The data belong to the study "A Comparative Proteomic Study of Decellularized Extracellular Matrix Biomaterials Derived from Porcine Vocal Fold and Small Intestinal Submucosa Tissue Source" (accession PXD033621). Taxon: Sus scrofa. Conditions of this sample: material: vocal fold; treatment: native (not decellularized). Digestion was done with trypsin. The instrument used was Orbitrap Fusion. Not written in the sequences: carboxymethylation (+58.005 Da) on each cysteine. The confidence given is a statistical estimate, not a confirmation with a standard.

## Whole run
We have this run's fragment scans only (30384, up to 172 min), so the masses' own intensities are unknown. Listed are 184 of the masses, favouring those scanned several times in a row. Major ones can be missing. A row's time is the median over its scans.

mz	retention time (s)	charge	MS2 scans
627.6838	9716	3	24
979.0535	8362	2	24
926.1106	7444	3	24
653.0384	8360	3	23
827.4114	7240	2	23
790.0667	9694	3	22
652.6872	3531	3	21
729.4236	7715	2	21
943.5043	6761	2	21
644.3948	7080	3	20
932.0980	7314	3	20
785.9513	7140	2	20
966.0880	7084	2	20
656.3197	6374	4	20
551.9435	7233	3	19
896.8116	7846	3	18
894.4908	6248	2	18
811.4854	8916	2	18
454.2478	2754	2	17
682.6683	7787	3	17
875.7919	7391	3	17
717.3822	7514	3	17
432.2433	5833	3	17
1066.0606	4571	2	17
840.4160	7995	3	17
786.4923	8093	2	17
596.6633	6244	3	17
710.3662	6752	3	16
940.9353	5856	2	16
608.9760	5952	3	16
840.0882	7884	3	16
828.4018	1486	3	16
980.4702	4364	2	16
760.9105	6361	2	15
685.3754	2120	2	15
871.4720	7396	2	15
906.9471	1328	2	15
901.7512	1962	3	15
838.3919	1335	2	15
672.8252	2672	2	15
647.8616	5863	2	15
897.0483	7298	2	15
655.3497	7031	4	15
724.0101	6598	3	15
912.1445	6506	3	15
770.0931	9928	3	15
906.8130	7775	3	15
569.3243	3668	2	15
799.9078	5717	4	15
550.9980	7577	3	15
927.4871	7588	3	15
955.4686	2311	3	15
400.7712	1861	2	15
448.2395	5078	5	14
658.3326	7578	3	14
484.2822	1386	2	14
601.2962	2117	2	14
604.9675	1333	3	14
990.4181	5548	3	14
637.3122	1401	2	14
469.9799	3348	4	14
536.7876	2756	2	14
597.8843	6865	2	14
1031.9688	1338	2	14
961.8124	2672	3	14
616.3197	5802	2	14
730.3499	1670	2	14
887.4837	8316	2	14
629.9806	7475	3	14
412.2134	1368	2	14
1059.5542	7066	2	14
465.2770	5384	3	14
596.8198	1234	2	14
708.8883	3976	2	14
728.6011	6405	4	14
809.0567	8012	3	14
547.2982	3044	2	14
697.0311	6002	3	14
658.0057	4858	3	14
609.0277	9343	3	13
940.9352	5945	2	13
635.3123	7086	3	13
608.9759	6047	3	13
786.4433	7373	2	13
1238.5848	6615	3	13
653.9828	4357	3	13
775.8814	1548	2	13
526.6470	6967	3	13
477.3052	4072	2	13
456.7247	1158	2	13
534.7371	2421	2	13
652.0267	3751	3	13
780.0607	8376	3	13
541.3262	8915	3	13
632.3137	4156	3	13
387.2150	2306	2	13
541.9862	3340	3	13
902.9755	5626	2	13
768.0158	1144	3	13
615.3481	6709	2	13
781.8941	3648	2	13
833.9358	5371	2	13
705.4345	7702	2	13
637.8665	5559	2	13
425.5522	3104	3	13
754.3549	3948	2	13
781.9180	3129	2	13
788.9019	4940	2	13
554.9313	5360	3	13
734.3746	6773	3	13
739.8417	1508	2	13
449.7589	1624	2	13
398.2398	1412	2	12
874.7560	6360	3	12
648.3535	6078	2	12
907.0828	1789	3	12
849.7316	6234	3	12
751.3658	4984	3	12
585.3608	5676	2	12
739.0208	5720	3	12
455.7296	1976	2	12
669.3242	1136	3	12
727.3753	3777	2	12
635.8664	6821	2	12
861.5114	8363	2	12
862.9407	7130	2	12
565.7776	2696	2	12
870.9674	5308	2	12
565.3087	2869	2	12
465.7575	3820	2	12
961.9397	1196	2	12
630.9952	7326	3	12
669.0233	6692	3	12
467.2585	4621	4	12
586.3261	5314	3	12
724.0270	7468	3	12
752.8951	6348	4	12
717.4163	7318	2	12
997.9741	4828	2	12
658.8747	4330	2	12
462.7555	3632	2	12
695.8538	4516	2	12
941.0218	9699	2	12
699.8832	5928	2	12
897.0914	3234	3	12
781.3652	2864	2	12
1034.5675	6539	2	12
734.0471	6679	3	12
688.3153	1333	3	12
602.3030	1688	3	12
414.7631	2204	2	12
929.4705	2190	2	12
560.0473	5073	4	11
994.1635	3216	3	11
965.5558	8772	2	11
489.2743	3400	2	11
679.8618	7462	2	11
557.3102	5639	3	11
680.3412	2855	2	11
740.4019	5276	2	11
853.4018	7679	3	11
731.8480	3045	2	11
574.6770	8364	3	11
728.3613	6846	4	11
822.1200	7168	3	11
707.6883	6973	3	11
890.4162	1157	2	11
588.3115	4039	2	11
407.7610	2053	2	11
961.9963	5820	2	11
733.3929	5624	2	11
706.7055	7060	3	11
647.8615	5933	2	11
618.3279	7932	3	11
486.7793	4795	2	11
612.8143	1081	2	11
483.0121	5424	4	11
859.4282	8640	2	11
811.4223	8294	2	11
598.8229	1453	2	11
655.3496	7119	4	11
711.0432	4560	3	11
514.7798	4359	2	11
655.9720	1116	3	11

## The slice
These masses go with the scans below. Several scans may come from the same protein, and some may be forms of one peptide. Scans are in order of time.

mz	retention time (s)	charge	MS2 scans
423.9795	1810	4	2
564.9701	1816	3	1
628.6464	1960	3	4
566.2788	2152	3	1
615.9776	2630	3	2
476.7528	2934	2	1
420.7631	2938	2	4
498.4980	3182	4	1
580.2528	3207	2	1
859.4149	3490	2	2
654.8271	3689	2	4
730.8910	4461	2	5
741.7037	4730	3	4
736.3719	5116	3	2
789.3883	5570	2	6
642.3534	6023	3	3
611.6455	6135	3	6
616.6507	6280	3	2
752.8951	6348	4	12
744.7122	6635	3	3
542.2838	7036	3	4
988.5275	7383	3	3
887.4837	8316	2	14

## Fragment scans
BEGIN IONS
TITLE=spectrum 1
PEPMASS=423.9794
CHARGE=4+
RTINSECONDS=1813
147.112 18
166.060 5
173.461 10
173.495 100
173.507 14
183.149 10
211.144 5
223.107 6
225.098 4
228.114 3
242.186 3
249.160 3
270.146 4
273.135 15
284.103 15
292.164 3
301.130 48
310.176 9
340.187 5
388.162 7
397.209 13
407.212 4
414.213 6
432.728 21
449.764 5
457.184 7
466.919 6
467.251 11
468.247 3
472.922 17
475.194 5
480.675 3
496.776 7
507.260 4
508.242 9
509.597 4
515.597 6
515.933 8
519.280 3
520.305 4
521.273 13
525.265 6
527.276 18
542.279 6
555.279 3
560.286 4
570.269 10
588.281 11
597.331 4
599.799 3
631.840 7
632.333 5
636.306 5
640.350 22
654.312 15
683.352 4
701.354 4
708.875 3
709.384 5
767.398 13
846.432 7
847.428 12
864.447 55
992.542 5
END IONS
Peak assignments: 147.112 = y1+, 310.176 = y2+, 397.209 = y3+, 525.265 = y4+, 654.312 = y5+, 767.398 = y6+, 864.447 = y7+, 432.728 = y7++, 992.542 = y8+, 496.776 = y8++, 640.350 = y11++, 708.875 = y12++, 472.922 = y12+++, 527.276 = y13+++, 414.213 = b3+, 588.281 = b5+, 520.305 = b9++, 292.164 = y2-H2O+, 507.260 = y4-H2O+, 508.242 = y4-NH3+, 636.306 = y5-H2O+, 846.432 = y7-H2O+, 847.428 = y7-NH3+, 631.840 = y11-NH3++, 570.269 = b5-H2O+, 683.352 = b6-H2O+, 249.160 = a2+, 560.286 = a5+, 183.149 = internal PL-CO, 211.144 = internal PL, 225.098 = internal HS, 242.186 = internal IK, 273.135 = internal YH-CO, 301.130 = internal YH, 340.187 = internal PLE, 388.162 = internal YHS, 468.247 = internal PLEQ, 475.194 = internal YHSS, 555.279 = internal PLEQS
Match: IYHSSIKPLEQSYK
Confidence in the match: 99%

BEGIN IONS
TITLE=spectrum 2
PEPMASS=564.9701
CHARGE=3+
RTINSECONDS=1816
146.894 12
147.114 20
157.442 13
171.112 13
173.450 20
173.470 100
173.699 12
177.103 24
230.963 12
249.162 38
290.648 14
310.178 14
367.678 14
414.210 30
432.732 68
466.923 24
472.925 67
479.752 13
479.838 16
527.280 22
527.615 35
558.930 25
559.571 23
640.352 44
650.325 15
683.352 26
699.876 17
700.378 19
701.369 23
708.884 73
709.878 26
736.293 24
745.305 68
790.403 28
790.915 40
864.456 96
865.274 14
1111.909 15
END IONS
Same neutral mass as scan 1, in a different charge state and at about the same time. Recurring here: scan 1's y1+, y2+, y7+, y7++, y11++, y12++, y12+++ and y13+++.
Peak assignments: 147.114 = y1+, 310.178 = y2+, 864.456 = y7+, 432.732 = y7++, 640.352 = y11++, 708.884 = y12++, 472.925 = y12+++, 790.403 = y13++, 527.280 = y13+++, 414.210 = b3+, 701.369 = b6+, 699.876 = y12-H2O++, 700.378 = y12-NH3++, 683.352 = b6-H2O+, 249.162 = a2+, 527.615 = y13+++ 13C
Match: IYHSSIKPLEQSYK
Confidence in the match: 99%

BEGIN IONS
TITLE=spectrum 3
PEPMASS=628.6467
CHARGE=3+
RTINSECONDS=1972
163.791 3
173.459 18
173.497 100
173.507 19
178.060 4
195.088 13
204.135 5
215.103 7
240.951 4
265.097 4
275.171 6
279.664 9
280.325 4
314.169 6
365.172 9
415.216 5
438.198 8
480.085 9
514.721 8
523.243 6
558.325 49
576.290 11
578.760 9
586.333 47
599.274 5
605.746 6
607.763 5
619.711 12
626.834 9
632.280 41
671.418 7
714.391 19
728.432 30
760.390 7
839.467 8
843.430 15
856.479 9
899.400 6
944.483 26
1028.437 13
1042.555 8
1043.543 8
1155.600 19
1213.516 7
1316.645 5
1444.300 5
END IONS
Peak assignments: 204.135 = y2+, 275.171 = y3+, 558.325 = y6+, 279.664 = y6++, 671.418 = y7+, 728.432 = y8+, 856.479 = y9+, 1042.555 = y11+, 1155.600 = y12+, 626.834 = y13++, 760.390 = y16++, 195.088 = b2+, 632.280 = b7+, 365.172 = b8++, 899.400 = b10+, 1028.437 = b11+, 514.721 = b11++, 578.760 = b12++, 1213.516 = b13+, 839.467 = y9-NH3+, 438.198 = internal P(ox)GPP(ox)G
Match: GHP(ox)GPP(ox)GPP(ox)GEQGLP(ox)GLAGK
Confidence in the match: 70%
Other candidates: something else - 30%

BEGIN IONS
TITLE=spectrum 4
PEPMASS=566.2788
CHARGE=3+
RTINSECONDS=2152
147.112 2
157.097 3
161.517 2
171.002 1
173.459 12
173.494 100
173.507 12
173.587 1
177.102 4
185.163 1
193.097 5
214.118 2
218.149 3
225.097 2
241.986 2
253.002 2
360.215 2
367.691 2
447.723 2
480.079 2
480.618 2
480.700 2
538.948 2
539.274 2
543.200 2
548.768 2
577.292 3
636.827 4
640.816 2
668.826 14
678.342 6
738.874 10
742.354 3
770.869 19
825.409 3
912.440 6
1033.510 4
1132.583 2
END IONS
Peak assignments: 147.112 = y1+, 218.149 = y2+, 1033.510 = y10+, 1132.583 = y11+, 668.826 = y13++, 742.354 = y14++, 770.869 = y15++, 157.097 = b2+, 214.118 = b3+, 636.827 = y13-CH4SO++, 738.874 = y15-CH4SO++
Match: GVGFGM(ox)VDSEKDAAVAK
Confidence in the match: 90%
Probable second peptide in the scan: GYSFTTTAER, charge 2, m/z 566.77; its peaks: 577.292 = y5+, 678.342 = y6+, 825.409 = y7+, 912.440 = y8+

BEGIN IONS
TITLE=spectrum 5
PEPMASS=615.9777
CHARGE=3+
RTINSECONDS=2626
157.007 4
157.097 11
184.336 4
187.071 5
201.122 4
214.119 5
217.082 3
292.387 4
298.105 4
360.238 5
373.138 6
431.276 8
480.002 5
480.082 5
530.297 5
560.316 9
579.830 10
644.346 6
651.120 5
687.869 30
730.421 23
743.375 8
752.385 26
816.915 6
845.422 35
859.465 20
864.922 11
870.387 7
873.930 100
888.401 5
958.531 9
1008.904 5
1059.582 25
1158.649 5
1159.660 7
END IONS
Peak assignments: 360.238 = y3+, 431.276 = y4+, 560.316 = y5+, 730.421 = y7+, 859.465 = y8+, 958.531 = y9+, 1059.582 = y10+, 530.297 = y10++, 1158.649 = y11+, 579.830 = y11++, 644.346 = y12++, 687.869 = y13++, 752.385 = y14++, 816.915 = y15++, 845.422 = y16++, 873.930 = y17++, 157.097 = b2+, 214.119 = b3+, 888.401 = b9+, 743.375 = y14-H2O++, 864.922 = y17-H2O++, 870.387 = b9-H2O+, 187.071 = internal GE, 201.122 = internal VT, 217.082 = internal ES, 373.138 = internal GGEE, 1159.660 = y11+ 13C
Match: VGGEESEVTVEGLEAGRK
Confidence in the match: 99%

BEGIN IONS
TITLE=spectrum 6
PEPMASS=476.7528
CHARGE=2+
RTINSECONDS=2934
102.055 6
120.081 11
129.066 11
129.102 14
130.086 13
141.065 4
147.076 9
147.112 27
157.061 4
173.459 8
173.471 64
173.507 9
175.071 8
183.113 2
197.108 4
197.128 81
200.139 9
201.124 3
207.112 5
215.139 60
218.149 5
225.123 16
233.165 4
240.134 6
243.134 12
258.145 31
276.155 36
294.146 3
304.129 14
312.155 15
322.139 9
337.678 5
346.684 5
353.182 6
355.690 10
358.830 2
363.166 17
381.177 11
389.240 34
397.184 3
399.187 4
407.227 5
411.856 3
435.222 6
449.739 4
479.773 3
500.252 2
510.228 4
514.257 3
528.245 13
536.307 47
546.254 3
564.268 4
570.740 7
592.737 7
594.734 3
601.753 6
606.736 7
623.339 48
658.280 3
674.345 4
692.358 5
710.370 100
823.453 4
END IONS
Peak assignments: 147.112 = y1+, 276.155 = y2+, 389.240 = y3+, 536.307 = y4+, 623.339 = y5+, 710.370 = y6+, 355.690 = y6++, 823.453 = y7+, 243.134 = b2+, 564.268 = b5+, 129.102 = y1-H2O+, 130.086 = y1-NH3+, 258.145 = y2-H2O+, 692.358 = y6-H2O+, 346.684 = y6-H2O++, 225.123 = b2-H2O+, 312.155 = b3-H2O+, 399.187 = b4-H2O+, 546.254 = b5-H2O+, 102.055 = a1+, 215.139 = a2+, 147.076 = internal SS-CO, 157.061 = internal SS-H2O, 175.071 = internal SS, 183.113 = internal LS-H2O, 201.124 = internal LS, 304.129 = internal SSF-H2O, 322.139 = internal SSF, 435.222 = internal LSSF, 120.081 = immonium F
Match: ELSSFIEK
Confidence in the match: 99%

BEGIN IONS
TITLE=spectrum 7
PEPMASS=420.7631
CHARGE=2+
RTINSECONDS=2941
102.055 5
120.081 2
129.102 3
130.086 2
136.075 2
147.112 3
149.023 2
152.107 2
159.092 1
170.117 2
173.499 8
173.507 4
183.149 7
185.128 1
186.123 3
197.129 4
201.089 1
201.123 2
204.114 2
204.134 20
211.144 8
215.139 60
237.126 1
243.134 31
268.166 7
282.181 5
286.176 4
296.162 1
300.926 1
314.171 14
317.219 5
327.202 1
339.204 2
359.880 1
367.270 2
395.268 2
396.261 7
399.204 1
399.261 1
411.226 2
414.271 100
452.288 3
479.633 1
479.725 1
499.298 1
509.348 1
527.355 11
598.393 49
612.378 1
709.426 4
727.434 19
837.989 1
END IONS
Peak assignments: -
Match: none found

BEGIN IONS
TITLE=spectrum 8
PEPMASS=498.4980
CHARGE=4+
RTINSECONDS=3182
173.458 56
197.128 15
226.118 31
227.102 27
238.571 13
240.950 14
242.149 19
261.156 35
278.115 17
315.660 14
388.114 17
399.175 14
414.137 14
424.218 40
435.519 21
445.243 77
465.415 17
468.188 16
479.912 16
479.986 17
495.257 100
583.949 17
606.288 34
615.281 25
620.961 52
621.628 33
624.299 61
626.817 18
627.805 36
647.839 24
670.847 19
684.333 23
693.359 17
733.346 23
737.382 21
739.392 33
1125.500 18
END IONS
Peak assignments: 261.156 = y2+, 424.218 = y3+, 495.257 = y4+, 624.299 = y5+, 737.382 = y6+, 733.346 = y12++, 583.949 = y14+++, 242.149 = b2+, 739.392 = b6+, 627.805 = b10++, 684.333 = b11++, 606.288 = y5-H2O+, 227.102 = internal PE, 278.115 = internal YN, 388.114 = internal PEC, 399.175 = internal FHN
Match: LQFHNVKPECLEAYNK
Confidence in the match: 99%

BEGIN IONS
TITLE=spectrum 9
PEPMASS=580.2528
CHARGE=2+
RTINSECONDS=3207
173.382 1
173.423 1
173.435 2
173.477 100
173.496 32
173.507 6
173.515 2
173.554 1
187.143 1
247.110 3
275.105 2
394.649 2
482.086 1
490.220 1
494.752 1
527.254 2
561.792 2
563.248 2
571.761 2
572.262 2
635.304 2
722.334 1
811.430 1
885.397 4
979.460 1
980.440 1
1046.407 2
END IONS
Peak assignments: 635.304 = y5+, 722.334 = y6+, 885.397 = y7+, 1046.407 = y8+, 275.105 = b2+, 247.110 = a2+
Match: ICYSPDFEK
Confidence in the match: 60%
Other candidates: LCYSPDFEK - 30%
The sequence fits with Ile and with Leu.

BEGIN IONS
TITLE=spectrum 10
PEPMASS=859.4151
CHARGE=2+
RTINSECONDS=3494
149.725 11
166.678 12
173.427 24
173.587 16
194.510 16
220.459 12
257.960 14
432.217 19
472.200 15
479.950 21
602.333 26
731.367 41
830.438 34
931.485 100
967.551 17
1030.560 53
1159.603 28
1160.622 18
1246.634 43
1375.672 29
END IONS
Compared with scan 5, this peptide measures about 128.10 Da lighter. Shifted by that mass: scan 5's y5+ to 432.217 (y4+ here), y7+ to 602.333 (y6+ here), y8+ to 731.367 (y7+ here), y9+ to 830.438 (y8+ here), y10+ to 931.485 (y9+ here).
Peak assignments: 432.217 = y4+, 602.333 = y6+, 731.367 = y7+, 830.438 = y8+, 931.485 = y9+, 1030.560 = y10+, 1159.603 = y11+, 1246.634 = y12+, 1375.672 = y13+, 472.200 = b5+
Match: VGGEESEVTVEGLEAGR
Confidence in the match: 99%

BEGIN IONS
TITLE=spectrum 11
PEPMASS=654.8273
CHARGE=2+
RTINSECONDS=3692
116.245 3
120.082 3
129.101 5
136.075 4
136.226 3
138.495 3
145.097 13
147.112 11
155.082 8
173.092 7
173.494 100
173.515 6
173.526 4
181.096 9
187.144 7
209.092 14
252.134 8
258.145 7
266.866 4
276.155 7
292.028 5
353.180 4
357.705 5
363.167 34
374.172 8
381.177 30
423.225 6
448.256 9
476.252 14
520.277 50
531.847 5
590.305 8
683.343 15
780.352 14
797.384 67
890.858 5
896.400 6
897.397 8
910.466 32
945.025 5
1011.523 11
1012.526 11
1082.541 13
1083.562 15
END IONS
Peak assignments: 147.112 = y1+, 276.155 = y2+, 423.225 = y3+, 520.277 = y4+, 683.343 = y5+, 797.384 = y6+, 910.466 = y7+, 1011.523 = y8+, 1082.541 = y9+, 590.305 = y10++, 129.101 = y1-H2O+, 258.145 = y2-H2O+, 780.352 = y6-NH3+, 209.092 = b2-H2O+, 381.177 = b4-H2O+, 145.097 = internal AT-CO, 155.082 = internal AT-H2O, 173.092 = internal AT, 374.172 = internal PFE, 120.082 = immonium F, 136.075 = immonium Y, 1012.526 = y8+ 13C
Match: EPATINYPFEK
Confidence in the match: 99%

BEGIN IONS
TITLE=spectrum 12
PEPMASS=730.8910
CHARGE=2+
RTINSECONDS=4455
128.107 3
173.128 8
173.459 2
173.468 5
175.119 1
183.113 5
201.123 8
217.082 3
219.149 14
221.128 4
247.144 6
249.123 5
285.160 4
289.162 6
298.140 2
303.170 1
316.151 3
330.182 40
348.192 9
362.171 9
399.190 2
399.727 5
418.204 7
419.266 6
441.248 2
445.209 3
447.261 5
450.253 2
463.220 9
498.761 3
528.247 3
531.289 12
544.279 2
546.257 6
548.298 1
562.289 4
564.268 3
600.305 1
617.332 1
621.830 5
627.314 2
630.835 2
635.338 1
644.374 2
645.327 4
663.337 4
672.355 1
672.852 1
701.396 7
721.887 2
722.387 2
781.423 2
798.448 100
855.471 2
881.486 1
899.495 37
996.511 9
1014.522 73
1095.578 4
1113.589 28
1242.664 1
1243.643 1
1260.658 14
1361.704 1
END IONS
Peak assignments: 175.119 = y1+, 289.162 = y2+, 418.204 = y3+, 531.289 = y4+, 644.374 = y5+, 701.396 = y6+, 798.448 = y7+, 399.727 = y7++, 899.495 = y8+, 450.253 = y8++, 1014.522 = y9+, 1113.589 = y10+, 1260.658 = y11+, 630.835 = y11++, 1361.704 = y12+, 201.123 = b2+, 348.192 = b3+, 447.261 = b4+, 562.289 = b5+, 663.337 = b6+, 781.423 = y7-NH3+, 881.486 = y8-H2O+, 441.248 = y8-H2O++, 996.511 = y9-H2O+, 498.761 = y9-H2O++, 1095.578 = y10-H2O+, 548.298 = y10-H2O++, 1243.643 = y11-NH3+, 621.830 = y11-H2O++, 672.355 = y12-H2O++, 183.113 = b2-H2O+, 330.182 = b3-H2O+, 544.279 = b5-H2O+, 645.327 = b6-H2O+, 173.128 = a2+, 419.266 = a4+, 635.338 = a6+, 721.887 = prec-H2O++, 217.082 = internal DT, 219.149 = internal FV-CO, 221.128 = internal TF-CO, 247.144 = internal FV, 249.123 = internal TF, 298.140 = internal VDT-H2O, 316.151 = internal VDT, 362.171 = internal FVD, 463.220 = internal TFVD, 672.852 = y12-H2O++ 13C, 722.387 = prec-H2O++ 13C
Match: VTFVDTPGIIENR
Confidence in the match: 99%

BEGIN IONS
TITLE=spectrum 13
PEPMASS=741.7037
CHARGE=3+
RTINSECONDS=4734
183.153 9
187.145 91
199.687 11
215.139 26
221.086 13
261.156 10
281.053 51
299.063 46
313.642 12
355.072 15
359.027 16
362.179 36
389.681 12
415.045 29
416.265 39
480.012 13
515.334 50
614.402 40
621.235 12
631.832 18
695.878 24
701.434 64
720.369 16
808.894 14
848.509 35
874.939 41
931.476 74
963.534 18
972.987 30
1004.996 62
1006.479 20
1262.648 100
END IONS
Peak assignments: 416.265 = y3+, 515.334 = y4+, 614.402 = y5+, 701.434 = y6+, 848.509 = y7+, 963.534 = y8+, 1262.648 = y11+, 631.832 = y11++, 695.878 = y12++, 874.939 = y15++, 931.476 = y16++, 1004.996 = y17++, 215.139 = b2+, 362.179 = b3+, 808.894 = y14-H2O++, 187.145 = a2+
Match: TLM(ox)LNEDKPSDDFSVVLQR
Confidence in the match: 99%

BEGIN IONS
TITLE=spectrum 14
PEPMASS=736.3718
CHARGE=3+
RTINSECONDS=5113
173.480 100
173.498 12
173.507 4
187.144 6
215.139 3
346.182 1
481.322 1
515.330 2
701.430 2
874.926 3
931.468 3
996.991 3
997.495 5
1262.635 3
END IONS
Compared with scan 13, this peptide measures about 16.00 Da lighter. Recurring here: that scan's b2+, y4+, y6+, y11+, y15++ and y16++. Shifted by that mass, divided by the ion's charge: that scan's b3+ to 346.182, y17++ to 996.991.
Peak assignments: 515.330 = y4+, 701.430 = y6+, 1262.635 = y11+, 874.926 = y15++, 931.468 = y16++, 996.991 = y17++, 215.139 = b2+, 346.182 = b3+, 187.144 = a2+, 997.495 = y17++ 13C
Match: TLMLNEDKPSDDFSVVLQR
Confidence in the match: 90%

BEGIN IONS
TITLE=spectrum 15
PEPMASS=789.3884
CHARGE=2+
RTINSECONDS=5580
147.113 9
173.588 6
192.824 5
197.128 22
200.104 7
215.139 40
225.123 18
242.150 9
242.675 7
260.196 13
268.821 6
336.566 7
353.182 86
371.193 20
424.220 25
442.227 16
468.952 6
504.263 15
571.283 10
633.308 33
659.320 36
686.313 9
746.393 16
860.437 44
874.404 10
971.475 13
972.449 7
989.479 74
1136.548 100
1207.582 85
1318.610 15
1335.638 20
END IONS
Peak assignments: 147.113 = y1+, 260.196 = y2+, 504.263 = y4+, 633.308 = y5+, 746.393 = y6+, 860.437 = y7+, 989.479 = y8+, 1136.548 = y9+, 1207.582 = y10+, 1335.638 = y11+, 371.193 = b3+, 442.227 = b4+, 971.475 = y8-H2O+, 972.449 = y8-NH3+, 1318.610 = y11-NH3+, 659.320 = y11-H2O++, 225.123 = b2-H2O+, 353.182 = b3-H2O+, 424.220 = b4-H2O+, 571.283 = b5-H2O+, 215.139 = a2+, 200.104 = internal QA, 242.150 = internal LQ
Match: ELQAFENIEDEIK
Confidence in the match: 99%

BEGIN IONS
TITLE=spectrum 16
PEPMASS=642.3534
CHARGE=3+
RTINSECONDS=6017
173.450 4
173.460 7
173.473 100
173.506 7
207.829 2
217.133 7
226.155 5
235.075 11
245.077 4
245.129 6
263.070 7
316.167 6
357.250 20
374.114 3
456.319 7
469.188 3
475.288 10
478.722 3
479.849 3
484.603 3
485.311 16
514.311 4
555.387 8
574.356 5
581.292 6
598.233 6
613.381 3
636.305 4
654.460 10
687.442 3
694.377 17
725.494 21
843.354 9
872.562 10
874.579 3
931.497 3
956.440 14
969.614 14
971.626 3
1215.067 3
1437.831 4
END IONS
Peak assignments: 357.250 = y3+, 456.319 = y4+, 555.387 = y5+, 654.460 = y6+, 725.494 = y7+, 872.562 = y8+, 969.614 = y9+, 485.311 = y9++, 1437.831 = y13+, 263.070 = b2+, 843.354 = b7+, 956.440 = b8+, 478.722 = b8++, 636.305 = b11++, 235.075 = a2+, 217.133 = internal PF-CO, 226.155 = internal PK, 245.129 = internal PF, 316.167 = internal PFA, 581.292 = internal PKPEE, 694.377 = internal PKPEEL
Match: TCPKPEELPFAVVVPLK
Confidence in the match: 99%

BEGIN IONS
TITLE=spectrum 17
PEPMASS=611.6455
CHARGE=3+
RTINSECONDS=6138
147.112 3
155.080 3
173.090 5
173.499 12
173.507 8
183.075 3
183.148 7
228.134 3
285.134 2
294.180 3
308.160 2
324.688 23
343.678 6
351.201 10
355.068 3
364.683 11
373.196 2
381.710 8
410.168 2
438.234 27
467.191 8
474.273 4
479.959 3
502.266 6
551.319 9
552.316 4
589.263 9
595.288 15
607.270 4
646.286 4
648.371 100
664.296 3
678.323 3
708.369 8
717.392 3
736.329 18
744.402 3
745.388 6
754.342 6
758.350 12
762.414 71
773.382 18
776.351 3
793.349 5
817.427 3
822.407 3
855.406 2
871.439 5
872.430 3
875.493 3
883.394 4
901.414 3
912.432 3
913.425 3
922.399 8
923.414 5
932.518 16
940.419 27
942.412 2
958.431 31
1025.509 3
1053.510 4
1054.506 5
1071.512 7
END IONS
Peak assignments: 147.112 = y1+, 294.180 = y2+, 351.201 = y3+, 438.234 = y4+, 551.319 = y5+, 648.371 = y6+, 324.688 = y6++, 762.414 = y7+, 381.710 = y7++, 875.493 = y8+, 932.518 = y9+, 607.270 = b5+, 754.342 = b6+, 901.414 = b7+, 958.431 = b8+, 1071.512 = b9+, 744.402 = y7-H2O+, 745.388 = y7-NH3+, 373.196 = y7-NH3++, 183.075 = b2-H2O+, 589.263 = b5-H2O+, 736.329 = b6-H2O+, 883.394 = b7-H2O+, 940.419 = b8-H2O+, 1053.510 = b9-H2O+, 173.090 = a2+, 228.134 = internal IN, 410.168 = internal DFF, 467.191 = internal DFFG, 502.266 = internal PISGF, 1054.506 = b9-H2O+ 13C
Match: EAYKDFFGINPISGFK
Confidence in the match: 99%

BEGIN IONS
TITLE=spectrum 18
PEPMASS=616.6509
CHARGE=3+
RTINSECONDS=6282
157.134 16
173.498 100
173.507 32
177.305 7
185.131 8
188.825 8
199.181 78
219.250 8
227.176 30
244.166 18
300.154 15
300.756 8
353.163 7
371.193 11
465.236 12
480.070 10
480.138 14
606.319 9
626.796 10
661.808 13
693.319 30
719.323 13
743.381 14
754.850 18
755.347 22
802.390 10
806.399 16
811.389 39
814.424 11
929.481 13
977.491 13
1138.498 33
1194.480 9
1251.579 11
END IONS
Peak assignments: 244.166 = y2+, 606.319 = y5+, 743.381 = y6+, 814.424 = y7+, 977.491 = y8+, 1138.498 = y9+, 1251.579 = y10+, 661.808 = y11++, 719.323 = y12++, 754.850 = y13++, 811.389 = y14++, 227.176 = b2+, 802.390 = y14-H2O++, 199.181 = a2+, 300.154 = internal LAD, 371.193 = internal LADA, 755.347 = y13++ 13C
Match: LILADALCYAHTFNPK
Confidence in the match: 99%

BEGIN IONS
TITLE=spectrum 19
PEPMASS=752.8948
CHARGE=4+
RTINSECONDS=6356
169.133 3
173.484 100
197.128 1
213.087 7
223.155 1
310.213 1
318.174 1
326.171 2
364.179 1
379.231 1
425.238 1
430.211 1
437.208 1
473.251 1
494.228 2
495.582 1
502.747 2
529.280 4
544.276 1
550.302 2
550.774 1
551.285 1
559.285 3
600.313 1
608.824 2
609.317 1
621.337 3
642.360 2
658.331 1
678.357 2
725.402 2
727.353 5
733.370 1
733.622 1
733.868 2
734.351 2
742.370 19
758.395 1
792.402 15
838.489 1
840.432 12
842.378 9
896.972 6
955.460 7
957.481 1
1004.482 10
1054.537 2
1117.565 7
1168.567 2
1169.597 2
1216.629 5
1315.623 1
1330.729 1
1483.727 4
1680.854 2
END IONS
Peak assignments: -
Match: unknown

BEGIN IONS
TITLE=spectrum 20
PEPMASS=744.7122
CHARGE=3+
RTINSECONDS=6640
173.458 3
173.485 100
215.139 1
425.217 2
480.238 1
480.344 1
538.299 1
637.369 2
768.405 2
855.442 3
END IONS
Peak assignments: 425.217 = y3+, 538.299 = y4+, 637.369 = y5+, 768.405 = y6+, 855.442 = y7+, 215.139 = a2+
Match: ELASLGKDDFTSLSMVLYSR
Confidence in the match: 90%

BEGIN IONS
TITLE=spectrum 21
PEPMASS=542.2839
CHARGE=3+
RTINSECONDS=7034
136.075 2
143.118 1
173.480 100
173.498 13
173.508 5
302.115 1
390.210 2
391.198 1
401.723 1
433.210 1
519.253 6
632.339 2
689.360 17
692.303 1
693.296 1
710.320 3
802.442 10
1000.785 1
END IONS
Peak assignments: 390.210 = y3+, 519.253 = y4+, 632.339 = y5+, 689.360 = y6+, 802.442 = y7+, 401.723 = y7++, 433.210 = b4+, 710.320 = b6+, 302.115 = b3-H2O+, 692.303 = b6-H2O+, 693.296 = b6-NH3+, 391.198 = internal INY, 136.075 = immonium Y
Match: STMINYLLGLENTR
Confidence in the match: 99%

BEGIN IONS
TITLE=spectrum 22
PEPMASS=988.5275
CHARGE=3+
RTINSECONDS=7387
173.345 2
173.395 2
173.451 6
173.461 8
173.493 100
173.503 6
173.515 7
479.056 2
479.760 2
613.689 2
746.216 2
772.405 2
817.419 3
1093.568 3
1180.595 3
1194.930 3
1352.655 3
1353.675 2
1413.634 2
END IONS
Peak assignments: 817.419 = y7+, 1093.568 = y9+, 1180.595 = y10+, 1352.655 = y12+
Match: LSKEETVLATVQALQTASYLSQQADLR
Confidence in the match: 60%
Other candidates: something else - 40%

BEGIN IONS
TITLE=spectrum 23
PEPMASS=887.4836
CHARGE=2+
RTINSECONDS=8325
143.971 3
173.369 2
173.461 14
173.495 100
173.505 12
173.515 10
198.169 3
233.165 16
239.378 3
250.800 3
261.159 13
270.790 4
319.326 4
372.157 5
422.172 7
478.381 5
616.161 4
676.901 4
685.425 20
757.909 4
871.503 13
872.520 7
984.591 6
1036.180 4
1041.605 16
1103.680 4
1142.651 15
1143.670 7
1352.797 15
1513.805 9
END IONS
Peak assignments: 685.425 = y6+, 871.503 = y7+, 984.591 = y8+, 1041.605 = y9+, 1142.651 = y10+, 1352.797 = y12+, 676.901 = y12++, 1513.805 = y13+, 261.159 = b2+, 422.172 = b3+, 233.165 = a2+, 372.157 = internal ICP
Match: FICPLTGLWPINTLK
Confidence in the match: 99%

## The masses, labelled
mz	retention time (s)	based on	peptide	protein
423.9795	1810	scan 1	IYHSSIKPLEQSYK	SRL
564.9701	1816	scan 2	IYHSSIKPLEQSYK	SRL
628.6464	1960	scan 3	GHP(ox)GPP(ox)GPP(ox)GEQGLP(ox)GLAGK (uncertain)	Fibrillar collagen NC1 domain-containing protein (A0A8D1RWC2), if the peptide is right
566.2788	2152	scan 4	GVGFGM(ox)VDSEKDAAVAK	CASQ1
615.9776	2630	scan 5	VGGEESEVTVEGLEAGRK	TNXB
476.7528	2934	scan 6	ELSSFIEK	Vitamin D-binding protein (A0A8D0T3D6)
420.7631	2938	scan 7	no label	-
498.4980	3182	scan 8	LQFHNVKPECLEAYNK	NIPSNAP2
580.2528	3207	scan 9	ICYSPDFEK (I or L uncertain)	Glutathione S-transferase (A0A4X1TDH8)
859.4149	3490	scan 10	VGGEESEVTVEGLEAGR	TNXB
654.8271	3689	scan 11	EPATINYPFEK	NDUFS8
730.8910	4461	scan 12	VTFVDTPGIIENR	SRL
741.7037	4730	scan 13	TLM(ox)LNEDKPSDDFSVVLQR	SRL
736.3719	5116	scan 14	TLMLNEDKPSDDFSVVLQR	SRL
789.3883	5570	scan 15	ELQAFENIEDEIK	CASQ1
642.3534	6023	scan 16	TCPKPEELPFAVVVPLK	APOH
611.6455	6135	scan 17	EAYKDFFGINPISGFK	SRL
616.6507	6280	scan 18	LILADALCYAHTFNPK	LAP3
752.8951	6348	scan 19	no label	-
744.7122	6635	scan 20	ELASLGKDDFTSLSMVLYSR	Vitamin D-binding protein (A0A8D0T3D6)
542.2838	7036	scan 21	STMINYLLGLENTR	SRL
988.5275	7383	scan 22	LSKEETVLATVQALQTASYLSQQADLR (uncertain)	RPN2, if the peptide is right
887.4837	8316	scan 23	FICPLTGLWPINTLK	APOH

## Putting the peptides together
- Scans 1, 2, 12, 13, 14, 17 and 21: 5 peptides of Sarcalumenin (SRL, F1RK48). These scans cover residues 372-390, 394-407, 438-451, 517-529 and 730-745 of its 804 residues.
- Scans 4 and 15: 2 peptides of Calsequestrin (CASQ1, A0A8D0QQ55). These scans cover residues 103-119 and 169-181 of its 463 residues.
- Scans 5 and 10: 2 peptides of Tenascin XB (TNXB, K7GRK7). These scans cover residues 2144-2161 of its 4277 residues.
- Scans 6 and 20: 2 peptides of Vitamin D-binding protein (GC, A0A8D0T3D6). These scans cover residues 43-62 and 407-414 of its 485 residues.
- Scans 16 and 23: 2 peptides of Beta-2-glycoprotein 1 (APOH, A0A8D1VIU0). These scans cover residues 22-38 and 64-78 of its 345 residues.